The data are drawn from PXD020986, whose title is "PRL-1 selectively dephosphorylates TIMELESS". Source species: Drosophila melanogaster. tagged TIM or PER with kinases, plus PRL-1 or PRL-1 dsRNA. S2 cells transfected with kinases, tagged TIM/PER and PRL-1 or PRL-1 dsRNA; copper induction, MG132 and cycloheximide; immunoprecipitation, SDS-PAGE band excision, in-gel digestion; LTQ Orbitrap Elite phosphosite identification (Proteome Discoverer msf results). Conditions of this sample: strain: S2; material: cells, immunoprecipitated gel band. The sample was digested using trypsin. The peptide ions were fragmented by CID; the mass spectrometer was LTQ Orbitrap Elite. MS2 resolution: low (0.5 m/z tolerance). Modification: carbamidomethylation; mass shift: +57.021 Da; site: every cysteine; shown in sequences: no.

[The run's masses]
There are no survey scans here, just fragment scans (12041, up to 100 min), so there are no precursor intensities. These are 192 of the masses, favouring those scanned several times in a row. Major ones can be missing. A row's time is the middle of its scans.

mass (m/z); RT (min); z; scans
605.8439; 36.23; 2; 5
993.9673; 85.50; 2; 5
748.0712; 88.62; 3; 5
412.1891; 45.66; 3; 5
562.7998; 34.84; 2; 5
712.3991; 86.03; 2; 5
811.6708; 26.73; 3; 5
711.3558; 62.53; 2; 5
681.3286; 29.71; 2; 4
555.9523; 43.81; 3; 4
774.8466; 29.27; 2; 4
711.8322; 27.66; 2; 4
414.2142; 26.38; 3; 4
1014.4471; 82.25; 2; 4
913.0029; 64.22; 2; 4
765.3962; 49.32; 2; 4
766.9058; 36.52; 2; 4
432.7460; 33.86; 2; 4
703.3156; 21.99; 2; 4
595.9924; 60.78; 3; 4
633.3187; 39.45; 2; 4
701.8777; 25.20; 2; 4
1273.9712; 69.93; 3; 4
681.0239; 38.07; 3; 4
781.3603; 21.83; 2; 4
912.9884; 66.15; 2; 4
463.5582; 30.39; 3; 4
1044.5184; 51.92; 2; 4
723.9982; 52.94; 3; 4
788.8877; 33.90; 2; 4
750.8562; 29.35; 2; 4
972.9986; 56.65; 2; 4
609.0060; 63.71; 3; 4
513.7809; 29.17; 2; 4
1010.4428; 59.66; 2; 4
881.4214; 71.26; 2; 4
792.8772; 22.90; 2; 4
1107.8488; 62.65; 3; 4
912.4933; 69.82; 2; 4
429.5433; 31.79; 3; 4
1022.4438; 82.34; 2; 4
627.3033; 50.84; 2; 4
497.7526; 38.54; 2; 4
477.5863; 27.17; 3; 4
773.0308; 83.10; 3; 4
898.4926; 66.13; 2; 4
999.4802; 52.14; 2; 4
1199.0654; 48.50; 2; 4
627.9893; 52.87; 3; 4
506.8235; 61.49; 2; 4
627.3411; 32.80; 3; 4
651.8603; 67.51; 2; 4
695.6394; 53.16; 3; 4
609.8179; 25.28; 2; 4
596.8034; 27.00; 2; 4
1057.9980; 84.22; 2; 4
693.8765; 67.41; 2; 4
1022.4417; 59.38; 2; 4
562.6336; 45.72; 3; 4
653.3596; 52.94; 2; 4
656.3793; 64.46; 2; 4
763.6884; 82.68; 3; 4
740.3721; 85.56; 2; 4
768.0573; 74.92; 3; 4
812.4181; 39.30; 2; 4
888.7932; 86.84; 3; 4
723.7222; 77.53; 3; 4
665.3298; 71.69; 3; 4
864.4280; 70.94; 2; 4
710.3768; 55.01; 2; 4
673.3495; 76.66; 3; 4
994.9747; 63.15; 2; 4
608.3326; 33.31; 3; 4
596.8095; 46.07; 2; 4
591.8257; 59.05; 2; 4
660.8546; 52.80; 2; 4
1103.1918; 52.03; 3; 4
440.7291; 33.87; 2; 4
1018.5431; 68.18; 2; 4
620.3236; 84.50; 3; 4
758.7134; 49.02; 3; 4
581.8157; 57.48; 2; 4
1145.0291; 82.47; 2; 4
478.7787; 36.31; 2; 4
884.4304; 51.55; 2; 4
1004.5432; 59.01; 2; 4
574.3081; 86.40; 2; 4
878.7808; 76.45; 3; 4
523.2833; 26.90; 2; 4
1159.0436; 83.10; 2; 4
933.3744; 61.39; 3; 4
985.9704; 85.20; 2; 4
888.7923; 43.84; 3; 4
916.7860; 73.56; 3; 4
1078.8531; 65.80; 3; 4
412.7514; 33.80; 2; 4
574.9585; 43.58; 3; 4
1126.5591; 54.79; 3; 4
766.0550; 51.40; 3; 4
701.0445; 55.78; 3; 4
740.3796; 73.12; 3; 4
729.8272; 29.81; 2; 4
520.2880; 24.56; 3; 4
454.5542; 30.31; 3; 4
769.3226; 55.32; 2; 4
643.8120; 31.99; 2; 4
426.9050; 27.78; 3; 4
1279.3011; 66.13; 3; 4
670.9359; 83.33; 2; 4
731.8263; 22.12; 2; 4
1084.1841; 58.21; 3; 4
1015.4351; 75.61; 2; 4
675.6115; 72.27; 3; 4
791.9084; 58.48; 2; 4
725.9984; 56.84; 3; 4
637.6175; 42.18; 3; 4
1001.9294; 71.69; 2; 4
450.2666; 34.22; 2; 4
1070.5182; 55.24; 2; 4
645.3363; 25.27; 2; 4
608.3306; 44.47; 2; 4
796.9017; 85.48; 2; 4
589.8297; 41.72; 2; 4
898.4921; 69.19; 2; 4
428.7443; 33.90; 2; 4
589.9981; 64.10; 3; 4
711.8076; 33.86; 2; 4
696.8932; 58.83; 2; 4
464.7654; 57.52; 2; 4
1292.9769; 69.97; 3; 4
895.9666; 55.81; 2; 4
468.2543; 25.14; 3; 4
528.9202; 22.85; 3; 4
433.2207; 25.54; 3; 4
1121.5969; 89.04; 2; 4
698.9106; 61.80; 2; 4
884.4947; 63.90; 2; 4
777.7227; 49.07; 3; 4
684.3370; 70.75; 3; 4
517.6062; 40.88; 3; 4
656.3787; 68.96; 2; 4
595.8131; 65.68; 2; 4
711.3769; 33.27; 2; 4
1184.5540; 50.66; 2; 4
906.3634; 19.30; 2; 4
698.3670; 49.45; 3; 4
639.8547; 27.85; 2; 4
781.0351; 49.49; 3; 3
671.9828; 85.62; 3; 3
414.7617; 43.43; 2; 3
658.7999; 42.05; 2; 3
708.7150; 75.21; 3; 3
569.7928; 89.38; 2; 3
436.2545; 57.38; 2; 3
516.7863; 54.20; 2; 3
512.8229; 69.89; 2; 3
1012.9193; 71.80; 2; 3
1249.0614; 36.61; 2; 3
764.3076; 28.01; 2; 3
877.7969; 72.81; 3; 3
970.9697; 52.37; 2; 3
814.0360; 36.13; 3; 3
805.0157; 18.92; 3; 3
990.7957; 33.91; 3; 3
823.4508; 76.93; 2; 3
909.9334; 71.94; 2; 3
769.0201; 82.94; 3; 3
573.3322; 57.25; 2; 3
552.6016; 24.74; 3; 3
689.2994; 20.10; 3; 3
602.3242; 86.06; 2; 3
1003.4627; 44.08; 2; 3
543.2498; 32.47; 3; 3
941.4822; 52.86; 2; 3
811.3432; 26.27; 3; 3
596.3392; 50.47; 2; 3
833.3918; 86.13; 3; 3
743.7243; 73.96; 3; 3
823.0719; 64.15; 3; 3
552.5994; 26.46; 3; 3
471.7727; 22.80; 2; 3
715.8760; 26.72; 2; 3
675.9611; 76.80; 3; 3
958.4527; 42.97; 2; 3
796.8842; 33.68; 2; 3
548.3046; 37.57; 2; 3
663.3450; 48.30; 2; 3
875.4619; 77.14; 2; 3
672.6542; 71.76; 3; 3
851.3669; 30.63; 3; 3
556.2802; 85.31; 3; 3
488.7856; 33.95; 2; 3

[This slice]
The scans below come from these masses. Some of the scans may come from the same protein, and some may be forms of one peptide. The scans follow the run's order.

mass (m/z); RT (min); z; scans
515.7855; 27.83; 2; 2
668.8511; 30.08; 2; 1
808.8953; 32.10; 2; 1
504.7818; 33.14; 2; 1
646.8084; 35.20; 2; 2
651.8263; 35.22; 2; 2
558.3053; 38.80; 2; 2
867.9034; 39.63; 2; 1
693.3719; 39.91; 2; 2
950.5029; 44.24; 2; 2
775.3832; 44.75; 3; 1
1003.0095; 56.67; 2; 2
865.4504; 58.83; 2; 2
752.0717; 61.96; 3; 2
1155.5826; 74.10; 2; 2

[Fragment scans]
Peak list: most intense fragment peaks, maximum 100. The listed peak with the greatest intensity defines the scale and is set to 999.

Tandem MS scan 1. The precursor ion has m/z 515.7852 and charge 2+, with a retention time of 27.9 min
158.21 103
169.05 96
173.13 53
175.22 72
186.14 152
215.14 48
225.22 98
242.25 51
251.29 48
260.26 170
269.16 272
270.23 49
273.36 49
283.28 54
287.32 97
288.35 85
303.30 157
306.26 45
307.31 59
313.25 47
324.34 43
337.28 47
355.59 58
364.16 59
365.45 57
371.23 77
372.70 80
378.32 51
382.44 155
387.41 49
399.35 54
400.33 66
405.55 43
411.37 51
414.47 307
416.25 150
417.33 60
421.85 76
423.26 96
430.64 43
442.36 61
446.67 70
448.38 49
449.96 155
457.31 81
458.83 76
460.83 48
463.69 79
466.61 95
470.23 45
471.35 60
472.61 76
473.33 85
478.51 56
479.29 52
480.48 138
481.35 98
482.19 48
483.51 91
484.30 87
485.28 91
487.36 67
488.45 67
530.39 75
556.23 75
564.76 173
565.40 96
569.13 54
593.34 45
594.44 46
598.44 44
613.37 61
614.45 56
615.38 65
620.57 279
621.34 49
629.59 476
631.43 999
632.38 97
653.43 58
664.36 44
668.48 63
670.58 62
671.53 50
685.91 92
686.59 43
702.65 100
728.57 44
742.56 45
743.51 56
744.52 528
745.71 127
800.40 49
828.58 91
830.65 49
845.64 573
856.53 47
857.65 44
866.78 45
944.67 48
Peptide candidates:
- NATIQSLQR: 99%
Matched peaks: 175.22 = y1 | 303.30 = y2 | 416.25 = y3 | 631.43 = y5 | 744.52 = y6 | 845.64 = y7 | 423.26 = y7^2+ | 186.14 = b2 | 287.32 = b3 | 400.33 = b4 | 615.38 = b6 | 728.57 = b7 | 856.53 = b8 | 399.35 = y3-17 | 485.28 = y4-18 | 613.37 = y5-18 | 414.47 = y7-18^2+ | 169.05 = b2-17 | 269.16 = b3-18 | 598.44 = b6-17 | 158.21 = a2 or y1-17 | 828.58 = y7-17 or a8 | 417.33 = y3 M+1 | 632.38 = y5 M+1 | 745.71 = y6 M+1

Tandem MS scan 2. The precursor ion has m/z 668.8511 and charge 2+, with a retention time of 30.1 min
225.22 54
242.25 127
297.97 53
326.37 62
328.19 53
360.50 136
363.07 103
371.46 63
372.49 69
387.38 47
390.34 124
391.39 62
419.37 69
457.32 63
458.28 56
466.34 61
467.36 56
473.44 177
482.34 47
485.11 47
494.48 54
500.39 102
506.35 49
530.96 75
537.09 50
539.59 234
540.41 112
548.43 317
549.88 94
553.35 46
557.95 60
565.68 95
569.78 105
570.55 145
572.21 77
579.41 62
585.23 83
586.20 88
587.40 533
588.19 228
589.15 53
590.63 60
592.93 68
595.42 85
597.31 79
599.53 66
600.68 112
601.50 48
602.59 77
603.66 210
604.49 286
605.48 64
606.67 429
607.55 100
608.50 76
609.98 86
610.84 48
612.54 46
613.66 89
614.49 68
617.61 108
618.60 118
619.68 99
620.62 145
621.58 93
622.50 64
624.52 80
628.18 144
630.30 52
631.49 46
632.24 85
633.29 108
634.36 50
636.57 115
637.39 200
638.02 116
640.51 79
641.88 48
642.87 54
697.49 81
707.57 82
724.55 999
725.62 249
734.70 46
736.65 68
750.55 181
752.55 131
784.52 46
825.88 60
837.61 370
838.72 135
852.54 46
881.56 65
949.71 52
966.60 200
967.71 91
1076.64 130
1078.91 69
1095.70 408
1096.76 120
Peptide candidates:
- LQEEIHNLGQR: 99%
Matched peaks: 473.44 = y4 | 587.40 = y5 | 724.55 = y6 | 363.07 = y6^2+ | 837.61 = y7 | 419.37 = y7^2+ | 966.60 = y8 | 1095.70 = y9 | 548.43 = y9^2+ | 242.25 = b2 | 371.46 = b3 | 500.39 = b4 | 750.55 = b6 | 225.22 = b2-17 | 482.34 = b4-18 | 595.42 = b5-18 | 725.62 = y6 M+1 | 838.72 = y7 M+1 | 967.71 = y8 M+1 | 1096.76 = y9 M+1

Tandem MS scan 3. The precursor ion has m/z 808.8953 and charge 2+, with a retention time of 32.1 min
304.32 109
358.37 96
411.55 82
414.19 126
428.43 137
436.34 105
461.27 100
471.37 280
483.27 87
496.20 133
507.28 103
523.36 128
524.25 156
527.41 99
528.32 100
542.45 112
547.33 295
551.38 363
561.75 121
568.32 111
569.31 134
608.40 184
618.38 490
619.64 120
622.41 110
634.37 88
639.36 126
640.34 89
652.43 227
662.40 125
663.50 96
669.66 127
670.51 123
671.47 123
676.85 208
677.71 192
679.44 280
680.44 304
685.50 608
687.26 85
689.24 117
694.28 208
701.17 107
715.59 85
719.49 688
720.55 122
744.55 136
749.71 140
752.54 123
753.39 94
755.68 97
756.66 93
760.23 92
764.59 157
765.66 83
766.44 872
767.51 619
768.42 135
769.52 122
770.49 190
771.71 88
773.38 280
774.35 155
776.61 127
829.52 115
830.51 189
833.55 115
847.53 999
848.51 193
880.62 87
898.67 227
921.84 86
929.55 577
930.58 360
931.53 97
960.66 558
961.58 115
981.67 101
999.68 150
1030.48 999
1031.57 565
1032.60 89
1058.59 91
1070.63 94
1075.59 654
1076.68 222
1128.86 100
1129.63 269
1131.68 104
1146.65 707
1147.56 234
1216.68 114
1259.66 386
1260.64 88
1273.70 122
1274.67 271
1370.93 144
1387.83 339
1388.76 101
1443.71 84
Peptide candidates:
- TQQLADIQTANEER: 99%
Matched peaks: 304.32 = y2 | 547.33 = y4 | 618.38 = y5 | 719.49 = y6 | 847.53 = y7 | 960.66 = y8 | 1075.59 = y9 | 1146.65 = y10 | 1259.66 = y11 | 1387.83 = y12 | 358.37 = b3 | 471.37 = b4 | 542.45 = b5 | 770.49 = b7 | 999.68 = b9 | 1070.63 = b10 | 829.52 = y7-18 | 830.51 = y7-17 | 1058.59 = y9-17 | 1129.63 = y10-17 | 639.36 = b6-18 | 752.54 = b7-18 | 880.62 = b8-18 | 981.67 = b9-18 | 720.55 = y6 M+1 | 848.51 = y7 M+1 | 961.58 = y8 M+1 | 1076.68 = y9 M+1 | 1147.56 = y10 M+1 | 1260.64 = y11 M+1 | 1388.76 = y12 M+1

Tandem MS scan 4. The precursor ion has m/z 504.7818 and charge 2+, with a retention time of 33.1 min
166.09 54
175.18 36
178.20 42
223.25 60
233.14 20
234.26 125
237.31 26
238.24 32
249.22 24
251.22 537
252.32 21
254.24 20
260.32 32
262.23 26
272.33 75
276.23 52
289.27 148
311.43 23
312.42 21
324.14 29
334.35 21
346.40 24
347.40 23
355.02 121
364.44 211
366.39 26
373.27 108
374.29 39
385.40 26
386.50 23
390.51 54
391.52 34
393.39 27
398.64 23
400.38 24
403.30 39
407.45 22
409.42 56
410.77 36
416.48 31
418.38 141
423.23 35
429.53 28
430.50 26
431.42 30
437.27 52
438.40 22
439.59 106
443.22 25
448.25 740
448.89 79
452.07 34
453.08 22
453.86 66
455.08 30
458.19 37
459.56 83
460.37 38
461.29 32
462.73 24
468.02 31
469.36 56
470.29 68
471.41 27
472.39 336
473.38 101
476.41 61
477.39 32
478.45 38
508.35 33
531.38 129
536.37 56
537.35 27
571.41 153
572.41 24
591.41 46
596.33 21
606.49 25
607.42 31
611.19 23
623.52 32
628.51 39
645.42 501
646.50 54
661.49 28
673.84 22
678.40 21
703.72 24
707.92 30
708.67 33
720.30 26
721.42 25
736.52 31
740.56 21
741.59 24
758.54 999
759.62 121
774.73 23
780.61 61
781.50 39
Peptide candidates:
- IHLNLENR: 99%
Matched peaks: 175.18 = y1 | 289.27 = y2 | 418.38 = y3 | 531.38 = y4 | 645.42 = y5 | 758.54 = y6 | 448.25 = y7^2+ | 251.22 = b2 | 364.44 = b3 | 478.45 = b4 | 591.41 = b5 | 234.26 = b2-17 | 346.40 = b3-18 | 223.25 = a2 | 646.50 = y5 M+1 | 759.62 = y6 M+1

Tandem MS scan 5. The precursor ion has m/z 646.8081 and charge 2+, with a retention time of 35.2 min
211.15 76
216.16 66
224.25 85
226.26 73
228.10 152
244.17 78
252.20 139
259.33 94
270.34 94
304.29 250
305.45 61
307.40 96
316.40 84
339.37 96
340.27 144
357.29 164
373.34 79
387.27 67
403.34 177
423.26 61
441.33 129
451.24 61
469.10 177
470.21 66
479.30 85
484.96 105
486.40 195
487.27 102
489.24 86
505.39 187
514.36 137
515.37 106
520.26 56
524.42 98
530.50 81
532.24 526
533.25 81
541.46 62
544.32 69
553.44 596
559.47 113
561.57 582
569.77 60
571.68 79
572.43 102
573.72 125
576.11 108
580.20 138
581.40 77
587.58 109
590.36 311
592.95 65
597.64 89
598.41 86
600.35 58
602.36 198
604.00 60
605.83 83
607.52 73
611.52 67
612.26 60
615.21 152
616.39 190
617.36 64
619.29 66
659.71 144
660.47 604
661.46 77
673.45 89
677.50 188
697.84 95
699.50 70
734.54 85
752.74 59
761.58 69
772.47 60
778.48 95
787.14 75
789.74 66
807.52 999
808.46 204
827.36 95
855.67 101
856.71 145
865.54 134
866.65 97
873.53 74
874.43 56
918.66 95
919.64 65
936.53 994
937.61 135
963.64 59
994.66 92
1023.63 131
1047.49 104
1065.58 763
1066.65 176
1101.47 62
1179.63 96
Peptide candidates:
- LNEEFQEVER: 99%
Matched peaks: 304.29 = y2 | 403.34 = y3 | 532.24 = y4 | 660.47 = y5 | 807.52 = y6 | 936.53 = y7 | 1065.58 = y8 | 1179.63 = y9 | 590.36 = y9^2+ | 228.10 = b2 | 357.29 = b3 | 486.40 = b4 | 761.58 = b6 | 514.36 = y4-18 | 211.15 = b2-17 | 340.27 = b3-17 | 616.39 = b5-17 | 873.53 = b7-17 | 533.25 = y4 M+1 | 617.36 = b5-17 M+1 | 661.46 = y5 M+1 | 808.46 = y6 M+1 | 937.61 = y7 M+1 | 1066.65 = y8 M+1

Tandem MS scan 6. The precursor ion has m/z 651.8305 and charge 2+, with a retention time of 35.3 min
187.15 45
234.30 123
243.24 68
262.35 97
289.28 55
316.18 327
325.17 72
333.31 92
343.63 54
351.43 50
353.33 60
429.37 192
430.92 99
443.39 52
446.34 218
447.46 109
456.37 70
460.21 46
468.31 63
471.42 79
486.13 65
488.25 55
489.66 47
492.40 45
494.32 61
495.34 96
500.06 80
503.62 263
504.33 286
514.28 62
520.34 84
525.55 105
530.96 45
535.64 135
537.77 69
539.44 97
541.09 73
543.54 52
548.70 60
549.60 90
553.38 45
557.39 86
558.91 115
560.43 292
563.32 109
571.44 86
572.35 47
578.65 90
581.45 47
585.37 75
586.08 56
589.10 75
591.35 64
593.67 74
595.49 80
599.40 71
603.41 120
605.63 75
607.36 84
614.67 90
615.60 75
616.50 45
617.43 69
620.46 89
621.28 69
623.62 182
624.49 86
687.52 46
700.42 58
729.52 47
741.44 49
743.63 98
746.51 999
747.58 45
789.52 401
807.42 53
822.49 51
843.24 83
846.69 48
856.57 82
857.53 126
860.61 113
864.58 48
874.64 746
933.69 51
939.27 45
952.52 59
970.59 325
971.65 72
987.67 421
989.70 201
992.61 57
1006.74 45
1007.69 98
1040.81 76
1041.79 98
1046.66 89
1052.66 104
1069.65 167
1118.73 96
Peptide candidates:
- DAELQDANLVSK: 99%
Matched peaks: 234.30 = y2 | 333.31 = y3 | 446.34 = y4 | 560.43 = y5 | 746.51 = y7 | 874.64 = y8 | 987.67 = y9 | 558.91 = y10^2+ | 187.15 = b2 | 316.18 = b3 | 429.37 = b4 | 557.39 = b5 | 857.53 = b8 | 970.59 = b9 | 1069.65 = b10 | 729.52 = y7-17 | 856.57 = y8-18 | 539.44 = b5-18 | 952.52 = b9-18 | 1052.66 = b10-17 | 747.58 = y7 M+1 | 971.65 = b9 M+1

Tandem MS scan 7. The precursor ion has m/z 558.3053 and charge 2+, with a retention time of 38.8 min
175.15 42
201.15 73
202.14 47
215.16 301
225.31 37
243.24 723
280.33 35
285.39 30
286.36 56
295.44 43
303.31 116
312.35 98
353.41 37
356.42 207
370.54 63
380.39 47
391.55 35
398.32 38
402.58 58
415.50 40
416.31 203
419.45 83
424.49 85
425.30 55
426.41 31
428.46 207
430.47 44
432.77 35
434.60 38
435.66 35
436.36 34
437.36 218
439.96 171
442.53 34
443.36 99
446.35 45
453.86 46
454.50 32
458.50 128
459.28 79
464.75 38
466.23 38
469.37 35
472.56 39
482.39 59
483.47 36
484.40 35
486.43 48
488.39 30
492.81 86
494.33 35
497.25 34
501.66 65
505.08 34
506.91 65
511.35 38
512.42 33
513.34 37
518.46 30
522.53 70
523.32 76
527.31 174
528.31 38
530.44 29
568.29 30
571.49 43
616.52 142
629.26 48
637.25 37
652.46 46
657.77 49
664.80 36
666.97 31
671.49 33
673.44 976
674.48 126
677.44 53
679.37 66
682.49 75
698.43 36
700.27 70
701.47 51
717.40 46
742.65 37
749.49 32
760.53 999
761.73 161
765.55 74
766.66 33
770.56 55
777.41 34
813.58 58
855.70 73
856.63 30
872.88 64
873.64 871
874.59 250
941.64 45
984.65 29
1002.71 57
Peptide candidates:
- LELSGAELQR: 99%
Matched peaks: 175.15 = y1 | 303.31 = y2 | 416.31 = y3 | 616.52 = y5 | 673.44 = y6 | 760.53 = y7 | 873.64 = y8 | 437.36 = y8^2+ | 1002.71 = y9 | 243.24 = b2 | 356.42 = b3 | 443.36 = b4 | 571.49 = b6 | 813.58 = b8 | 941.64 = b9 | 398.32 = y3-18 | 527.31 = y4-18 | 428.46 = y8-18^2+ | 984.65 = y9-18 | 225.31 = b2-18 | 482.39 = b5-18 | 682.49 = b7-18 | 215.16 = a2 | 674.48 = y6 M+1 | 874.59 = y8 M+1

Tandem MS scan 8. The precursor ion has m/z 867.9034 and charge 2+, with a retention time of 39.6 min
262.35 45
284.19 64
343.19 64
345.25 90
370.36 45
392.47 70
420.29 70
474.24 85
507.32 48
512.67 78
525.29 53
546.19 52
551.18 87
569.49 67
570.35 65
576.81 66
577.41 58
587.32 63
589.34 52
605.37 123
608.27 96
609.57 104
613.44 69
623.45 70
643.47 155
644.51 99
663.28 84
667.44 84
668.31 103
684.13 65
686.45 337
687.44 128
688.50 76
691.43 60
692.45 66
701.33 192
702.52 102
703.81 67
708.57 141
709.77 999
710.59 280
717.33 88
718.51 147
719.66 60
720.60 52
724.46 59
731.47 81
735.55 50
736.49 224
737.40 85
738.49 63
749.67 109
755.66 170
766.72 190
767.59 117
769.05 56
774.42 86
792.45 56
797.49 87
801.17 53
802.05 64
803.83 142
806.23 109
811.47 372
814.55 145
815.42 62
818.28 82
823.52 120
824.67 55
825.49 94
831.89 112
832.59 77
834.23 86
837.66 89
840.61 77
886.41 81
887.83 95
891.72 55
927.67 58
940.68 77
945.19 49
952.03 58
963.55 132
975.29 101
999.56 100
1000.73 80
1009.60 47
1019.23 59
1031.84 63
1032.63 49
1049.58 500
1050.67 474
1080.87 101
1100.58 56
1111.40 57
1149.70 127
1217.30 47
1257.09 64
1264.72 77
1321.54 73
Peptide candidates:
- DSDPGDVSLLQTSGSEK: 99%
Matched peaks: 420.29 = y4 | 507.32 = y5 | 608.27 = y6 | 736.49 = y7 | 1049.58 = y10 | 709.77 = y14^2+ | 587.32 = b6 | 686.45 = b7 | 886.41 = b9 | 999.56 = b10 | 345.25 = y3-18 | 718.51 = y7-18 | 832.59 = y8-17 | 668.31 = b7-18 | 687.44 = b7 M+1 | 719.66 = y7-18 M+1 | 737.40 = y7 M+1 | 1000.73 = b10 M+1

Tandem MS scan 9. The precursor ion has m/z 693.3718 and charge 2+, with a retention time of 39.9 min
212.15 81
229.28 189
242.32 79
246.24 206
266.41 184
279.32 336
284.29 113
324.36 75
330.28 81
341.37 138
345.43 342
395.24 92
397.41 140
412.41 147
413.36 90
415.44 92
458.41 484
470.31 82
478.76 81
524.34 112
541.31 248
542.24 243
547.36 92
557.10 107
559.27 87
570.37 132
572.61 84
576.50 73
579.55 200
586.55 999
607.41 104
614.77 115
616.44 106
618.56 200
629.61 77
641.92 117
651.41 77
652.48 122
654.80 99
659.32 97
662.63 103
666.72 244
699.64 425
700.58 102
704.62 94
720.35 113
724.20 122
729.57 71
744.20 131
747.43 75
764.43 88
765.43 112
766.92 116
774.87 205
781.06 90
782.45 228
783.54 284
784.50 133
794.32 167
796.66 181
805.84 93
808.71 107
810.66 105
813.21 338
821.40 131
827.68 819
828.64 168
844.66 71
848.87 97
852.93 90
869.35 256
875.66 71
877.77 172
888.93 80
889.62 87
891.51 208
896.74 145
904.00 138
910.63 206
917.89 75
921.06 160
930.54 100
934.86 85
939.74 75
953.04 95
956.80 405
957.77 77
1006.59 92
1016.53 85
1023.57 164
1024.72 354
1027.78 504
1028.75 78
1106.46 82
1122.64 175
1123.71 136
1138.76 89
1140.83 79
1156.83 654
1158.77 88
Peptide candidates:
- QTEAEQLQLVAR: 99%
Matched peaks: 246.24 = y2 | 345.43 = y3 | 458.41 = y4 | 586.55 = y5 | 699.64 = y6 | 827.68 = y7 | 956.80 = y8 | 1027.78 = y9 | 1156.83 = y10 | 629.61 = y11^2+ | 559.27 = b5 | 1140.83 = b10 | 229.28 = y2-17 | 810.66 = y7-17 | 939.74 = y8-17 | 1138.76 = y10-18 | 341.37 = b3-18 | 412.41 = b4-18 | 541.31 = b5-18 | 783.54 = b7-17 | 910.63 = b8-18 | 1024.72 = b9-17 | 700.58 = y6 M+1 | 784.50 = b7-17 M+1 | 828.64 = y7 M+1 | 957.77 = y8 M+1 | 1028.75 = y9 M+1

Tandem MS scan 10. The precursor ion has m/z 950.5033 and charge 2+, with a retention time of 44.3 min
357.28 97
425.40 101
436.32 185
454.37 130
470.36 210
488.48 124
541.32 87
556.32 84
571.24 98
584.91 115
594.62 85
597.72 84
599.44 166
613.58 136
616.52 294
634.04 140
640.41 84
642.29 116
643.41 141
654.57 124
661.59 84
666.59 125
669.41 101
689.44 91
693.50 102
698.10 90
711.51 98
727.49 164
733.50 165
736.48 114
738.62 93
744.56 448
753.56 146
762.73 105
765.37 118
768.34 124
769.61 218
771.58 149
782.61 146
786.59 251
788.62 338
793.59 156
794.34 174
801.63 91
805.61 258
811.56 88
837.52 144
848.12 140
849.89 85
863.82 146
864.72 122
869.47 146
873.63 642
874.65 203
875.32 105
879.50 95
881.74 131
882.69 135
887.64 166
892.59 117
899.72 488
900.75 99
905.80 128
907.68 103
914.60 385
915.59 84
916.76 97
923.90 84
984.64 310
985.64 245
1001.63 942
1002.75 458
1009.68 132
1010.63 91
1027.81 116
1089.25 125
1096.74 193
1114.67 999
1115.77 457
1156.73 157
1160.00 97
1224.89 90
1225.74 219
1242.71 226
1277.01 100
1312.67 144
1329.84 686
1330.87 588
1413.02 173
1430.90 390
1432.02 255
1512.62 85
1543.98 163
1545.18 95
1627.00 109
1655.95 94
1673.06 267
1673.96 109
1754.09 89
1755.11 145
Peptide candidates:
- VQELTSQLQEQQELVK: 99%
Matched peaks: 488.48 = y4 | 616.52 = y5 | 744.56 = y6 | 873.63 = y7 | 1001.63 = y8 | 1114.67 = y9 | 1242.71 = y10 | 1329.84 = y11 | 1430.90 = y12 | 1543.98 = y13 | 1673.06 = y14 | 357.28 = b3 | 470.36 = b4 | 786.59 = b7 | 899.72 = b8 | 1027.81 = b9 | 1156.73 = b10 | 1754.09 = b15 | 599.44 = y5-17 | 727.49 = y6-17 | 984.64 = y8-17 | 1096.74 = y9-18 | 1225.74 = y10-17 | 1655.95 = y14-17 | 640.41 = b6-18 | 1009.68 = b9-18 | 1627.00 = a14 | 874.65 = y7 M+1 | 900.75 = b8 M+1 | 985.64 = y8-17 M+1 | 1002.75 = y8 M+1 | 1115.77 = y9 M+1 | 1330.87 = y11 M+1 | 1432.02 = y12 M+1 | 1673.96 = y14 M+1

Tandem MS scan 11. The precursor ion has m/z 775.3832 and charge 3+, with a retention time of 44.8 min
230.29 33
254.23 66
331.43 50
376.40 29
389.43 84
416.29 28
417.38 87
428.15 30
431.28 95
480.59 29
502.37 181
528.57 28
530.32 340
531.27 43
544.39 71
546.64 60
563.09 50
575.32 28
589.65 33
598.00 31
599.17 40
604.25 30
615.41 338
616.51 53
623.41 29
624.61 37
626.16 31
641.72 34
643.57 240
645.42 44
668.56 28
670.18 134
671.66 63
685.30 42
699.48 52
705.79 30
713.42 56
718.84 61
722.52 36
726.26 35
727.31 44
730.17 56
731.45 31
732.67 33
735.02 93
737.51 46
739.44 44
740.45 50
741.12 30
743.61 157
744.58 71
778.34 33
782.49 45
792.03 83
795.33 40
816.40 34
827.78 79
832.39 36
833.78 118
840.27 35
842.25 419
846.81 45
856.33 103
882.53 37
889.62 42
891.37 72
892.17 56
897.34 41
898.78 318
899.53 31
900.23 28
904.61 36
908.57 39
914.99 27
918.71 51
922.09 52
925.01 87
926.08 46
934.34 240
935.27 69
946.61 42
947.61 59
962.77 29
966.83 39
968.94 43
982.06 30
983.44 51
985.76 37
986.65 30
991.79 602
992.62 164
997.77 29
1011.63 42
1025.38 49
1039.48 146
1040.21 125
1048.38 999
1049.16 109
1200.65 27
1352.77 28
Peptide candidates:
- TQIDALCANHSQELQALQQR: 99%
Matched peaks: 431.28 = y3 | 544.39 = y4 | 615.41 = y5 | 743.61 = y6 | 1200.65 = y10 | 842.25 = y14^2+ | 898.78 = y15^2+ | 934.34 = y16^2+ | 991.79 = y17^2+ | 1048.38 = y18^2+ | 230.29 = b2 | 735.02 = b13^2+ | 925.01 = y16-18^2+ | 856.33 = b8-17 or y7 | 1039.48 = y18-18^2+ or y18-17^2+ | 616.51 = y5 M+1 | 744.58 = y6 M+1

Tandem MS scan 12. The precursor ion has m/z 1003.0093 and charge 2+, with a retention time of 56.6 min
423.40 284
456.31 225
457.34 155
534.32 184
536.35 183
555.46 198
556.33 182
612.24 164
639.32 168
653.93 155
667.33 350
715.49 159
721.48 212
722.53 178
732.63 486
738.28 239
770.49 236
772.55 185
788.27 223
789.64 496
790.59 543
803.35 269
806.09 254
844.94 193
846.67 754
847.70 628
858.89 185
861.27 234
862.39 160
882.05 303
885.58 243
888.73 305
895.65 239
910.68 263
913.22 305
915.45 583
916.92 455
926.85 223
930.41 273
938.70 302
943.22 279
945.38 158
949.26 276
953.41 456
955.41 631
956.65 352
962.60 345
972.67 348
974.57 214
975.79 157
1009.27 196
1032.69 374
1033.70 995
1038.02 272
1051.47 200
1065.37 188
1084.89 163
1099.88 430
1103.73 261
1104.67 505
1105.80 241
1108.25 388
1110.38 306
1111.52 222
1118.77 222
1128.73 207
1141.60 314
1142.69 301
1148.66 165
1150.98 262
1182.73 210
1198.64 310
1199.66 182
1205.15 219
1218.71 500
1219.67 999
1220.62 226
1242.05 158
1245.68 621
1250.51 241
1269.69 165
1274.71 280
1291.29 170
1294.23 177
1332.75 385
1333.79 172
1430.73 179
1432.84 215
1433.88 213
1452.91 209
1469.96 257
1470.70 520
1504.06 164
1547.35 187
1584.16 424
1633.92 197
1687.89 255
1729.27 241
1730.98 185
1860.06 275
Peptide candidates:
- SSEVVATLDAGEGGPVLFEK: 99%
Matched peaks: 423.40 = y3 | 536.35 = y4 | 732.63 = y6 | 789.64 = y7 | 846.67 = y8 | 1032.69 = y10 | 1103.73 = y11 | 1218.71 = y12 | 1432.84 = y14 | 1504.06 = y15 | 1469.96 = b16 | 772.55 = y7-17 | 555.46 = b6-18 | 1433.88 = y14 M+1

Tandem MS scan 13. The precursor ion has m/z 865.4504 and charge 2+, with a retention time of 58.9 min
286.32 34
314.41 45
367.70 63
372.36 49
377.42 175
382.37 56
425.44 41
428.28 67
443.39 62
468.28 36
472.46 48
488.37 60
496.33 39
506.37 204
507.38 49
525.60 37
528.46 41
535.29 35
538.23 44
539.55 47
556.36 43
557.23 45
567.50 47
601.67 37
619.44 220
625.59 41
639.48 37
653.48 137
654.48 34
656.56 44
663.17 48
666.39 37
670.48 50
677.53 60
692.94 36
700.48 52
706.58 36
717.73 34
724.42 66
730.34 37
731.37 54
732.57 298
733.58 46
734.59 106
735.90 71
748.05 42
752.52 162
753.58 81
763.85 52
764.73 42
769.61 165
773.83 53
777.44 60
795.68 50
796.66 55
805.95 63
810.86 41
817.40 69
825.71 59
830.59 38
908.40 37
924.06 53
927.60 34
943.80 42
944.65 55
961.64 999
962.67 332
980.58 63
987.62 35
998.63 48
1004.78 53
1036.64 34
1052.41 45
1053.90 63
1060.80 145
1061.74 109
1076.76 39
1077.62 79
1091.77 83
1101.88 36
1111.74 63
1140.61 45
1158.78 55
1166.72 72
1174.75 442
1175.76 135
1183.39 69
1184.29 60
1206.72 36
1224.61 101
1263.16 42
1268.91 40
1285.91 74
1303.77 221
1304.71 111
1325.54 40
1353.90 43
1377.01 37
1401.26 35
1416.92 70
Peptide candidates:
- LAELENVNDLLETTR: 99%
Matched peaks: 377.42 = y3 | 506.37 = y4 | 619.44 = y5 | 732.57 = y6 | 961.64 = y8 | 1060.80 = y9 | 1174.75 = y10 | 1303.77 = y11 | 1416.92 = y12 | 314.41 = b3 | 556.36 = b5 | 670.48 = b6 | 769.61 = b7 | 998.63 = b9 | 1111.74 = b10 | 1353.90 = b12 | 488.37 = y4-18 | 830.59 = y7-17 | 653.48 = b6-17 | 752.52 = b7-17 | 980.58 = b9-18 | 1206.72 = b11-18 | 286.32 = a3 | 528.46 = a5 | 507.38 = y4 M+1 | 654.48 = b6-17 M+1 | 733.58 = y6 M+1 | 753.58 = b7-17 M+1 | 962.67 = y8 M+1 | 1061.74 = y9 M+1 | 1175.76 = y10 M+1 | 1304.71 = y11 M+1

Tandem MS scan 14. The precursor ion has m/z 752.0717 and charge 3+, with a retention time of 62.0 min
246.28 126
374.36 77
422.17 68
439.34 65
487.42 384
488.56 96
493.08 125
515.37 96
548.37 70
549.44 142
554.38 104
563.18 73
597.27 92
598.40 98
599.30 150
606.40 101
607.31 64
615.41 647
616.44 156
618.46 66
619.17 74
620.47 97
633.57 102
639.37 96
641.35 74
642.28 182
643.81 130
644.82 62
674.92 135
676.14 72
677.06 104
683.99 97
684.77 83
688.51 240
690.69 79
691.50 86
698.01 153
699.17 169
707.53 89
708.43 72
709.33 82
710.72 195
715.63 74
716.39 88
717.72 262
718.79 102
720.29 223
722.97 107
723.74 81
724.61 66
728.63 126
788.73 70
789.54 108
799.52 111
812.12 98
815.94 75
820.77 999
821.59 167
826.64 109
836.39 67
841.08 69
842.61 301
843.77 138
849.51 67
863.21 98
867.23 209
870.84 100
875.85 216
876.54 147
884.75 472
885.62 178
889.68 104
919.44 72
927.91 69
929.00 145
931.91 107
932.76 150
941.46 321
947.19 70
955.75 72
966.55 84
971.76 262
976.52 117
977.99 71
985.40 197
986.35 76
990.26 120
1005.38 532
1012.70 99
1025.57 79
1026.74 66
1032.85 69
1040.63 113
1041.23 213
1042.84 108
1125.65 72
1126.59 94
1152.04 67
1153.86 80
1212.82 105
Peptide candidates:
- GEVLDKLEQLSAENLQLQAR: 99%
Matched peaks: 246.28 = y2 | 374.36 = y3 | 487.42 = y4 | 615.41 = y5 | 728.63 = y6 | 842.61 = y7 | 971.76 = y8 | 1042.84 = y9 | 985.40 = y17^2+ | 1012.70 = b9 | 1125.65 = b10 | 1212.82 = b11 | 820.77 = b15^2+ | 941.46 = b17^2+ | 1005.38 = b18^2+ | 1040.63 = b19^2+ | 642.28 = b6 or b12^2+ | 884.75 = b16^2+ or b8 | 488.56 = y4 M+1 | 616.44 = y5 M+1 | 843.77 = y7 M+1

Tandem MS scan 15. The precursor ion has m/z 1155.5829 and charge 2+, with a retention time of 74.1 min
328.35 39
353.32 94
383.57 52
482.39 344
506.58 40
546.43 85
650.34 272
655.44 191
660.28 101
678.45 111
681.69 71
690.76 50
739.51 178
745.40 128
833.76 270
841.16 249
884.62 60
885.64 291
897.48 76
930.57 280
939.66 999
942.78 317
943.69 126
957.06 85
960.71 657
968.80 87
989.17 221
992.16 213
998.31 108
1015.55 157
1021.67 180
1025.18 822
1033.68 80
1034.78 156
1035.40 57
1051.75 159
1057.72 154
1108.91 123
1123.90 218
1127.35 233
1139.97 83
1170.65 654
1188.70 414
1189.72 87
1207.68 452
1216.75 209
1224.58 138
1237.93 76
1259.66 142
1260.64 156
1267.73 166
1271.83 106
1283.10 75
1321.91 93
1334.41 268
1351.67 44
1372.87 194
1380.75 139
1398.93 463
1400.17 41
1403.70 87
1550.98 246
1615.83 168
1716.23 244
Peptide candidates:
- (-17.03)-QLQELTNQLADLQATNEELR: 99%
Matched peaks: 546.43 = y4 | 960.71 = y8 | 1188.70 = y10 | 1259.66 = y11 | 1372.87 = y12 | 353.32 = b3 | 482.39 = b4 | 1051.75 = b9 | 1237.93 = b11 | 678.45 = b6-18 | 1033.68 = b9-18 | 1034.78 = b9-17 or y18-18^2+ | 1189.72 = y10 M+1

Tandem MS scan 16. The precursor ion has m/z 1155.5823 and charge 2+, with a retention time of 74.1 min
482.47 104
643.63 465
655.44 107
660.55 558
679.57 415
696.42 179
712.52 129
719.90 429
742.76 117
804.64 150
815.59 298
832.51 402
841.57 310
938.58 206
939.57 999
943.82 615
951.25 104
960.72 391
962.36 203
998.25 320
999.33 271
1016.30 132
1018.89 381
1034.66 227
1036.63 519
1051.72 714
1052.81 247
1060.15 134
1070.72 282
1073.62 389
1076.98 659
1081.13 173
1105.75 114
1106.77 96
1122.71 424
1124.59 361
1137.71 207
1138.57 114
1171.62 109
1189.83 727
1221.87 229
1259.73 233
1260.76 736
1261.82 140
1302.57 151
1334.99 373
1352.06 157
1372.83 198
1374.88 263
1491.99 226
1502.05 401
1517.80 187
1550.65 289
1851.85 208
Same precursor as scan 15 and at about the same time. Shared peaks include that scan's b4, b9, y8, y11 and y12.
Peptide candidates:
- (-17.03)-QLQELTNQLADLQATNEELR: 90%
Matched peaks: 660.55 = y5 | 832.51 = y7 | 960.72 = y8 | 1073.62 = y9 | 1259.73 = y11 | 1372.83 = y12 | 482.47 = b4 | 696.42 = b6 | 938.58 = b8 | 1051.72 = b9 | 1122.71 = b10 | 815.59 = y7-17 | 1171.62 = y10-17 | 679.57 = b6-17 | 1034.66 = b9-17 | 1105.75 = b10-17 | 1052.81 = b9 M+1 | 1106.77 = b10-17 M+1

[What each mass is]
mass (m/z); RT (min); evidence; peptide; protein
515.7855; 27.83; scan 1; NATIQSLQR; lva
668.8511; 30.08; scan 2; LQEEIHNLGQR; lva
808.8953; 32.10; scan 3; TQQLADIQTANEER; lva
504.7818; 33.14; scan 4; IHLNLENR; lva
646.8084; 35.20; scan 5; LNEEFQEVER; lva
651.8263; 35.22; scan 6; DAELQDANLVSK; lva
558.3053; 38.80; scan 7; LELSGAELQR; lva
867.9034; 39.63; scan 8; DSDPGDVSLLQTSGSEK; lva
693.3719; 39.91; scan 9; QTEAEQLQLVAR; lva
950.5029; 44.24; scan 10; VQELTSQLQEQQELVK; lva
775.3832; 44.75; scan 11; TQIDALCANHSQELQALQQR; lva
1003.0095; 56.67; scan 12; SSEVVATLDAGEGGPVLFEK; lva
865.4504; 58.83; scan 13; LAELENVNDLLETTR; lva
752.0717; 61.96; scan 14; GEVLDKLEQLSAENLQLQAR; lva
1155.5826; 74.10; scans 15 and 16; (-17.03)-QLQELTNQLADLQATNEELR; lva

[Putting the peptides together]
- Scans 1, 2, 3, 4, 5, 6, 7, 8, 9, 10, 11, 12, 13, 14, 15 and 16: 15 peptides of Protein lava lamp (lva, Q8MSS1). These scans cover residues 126-142, 261-270, 311-325, 373-392, 677-696, 735-754, 914-925, 1104-1119, 1153-1160, 1181-1192, 1222-1232, 1265-1273, 1610-1619, 1664-1683 and 1839-1852 of its 2779 residues.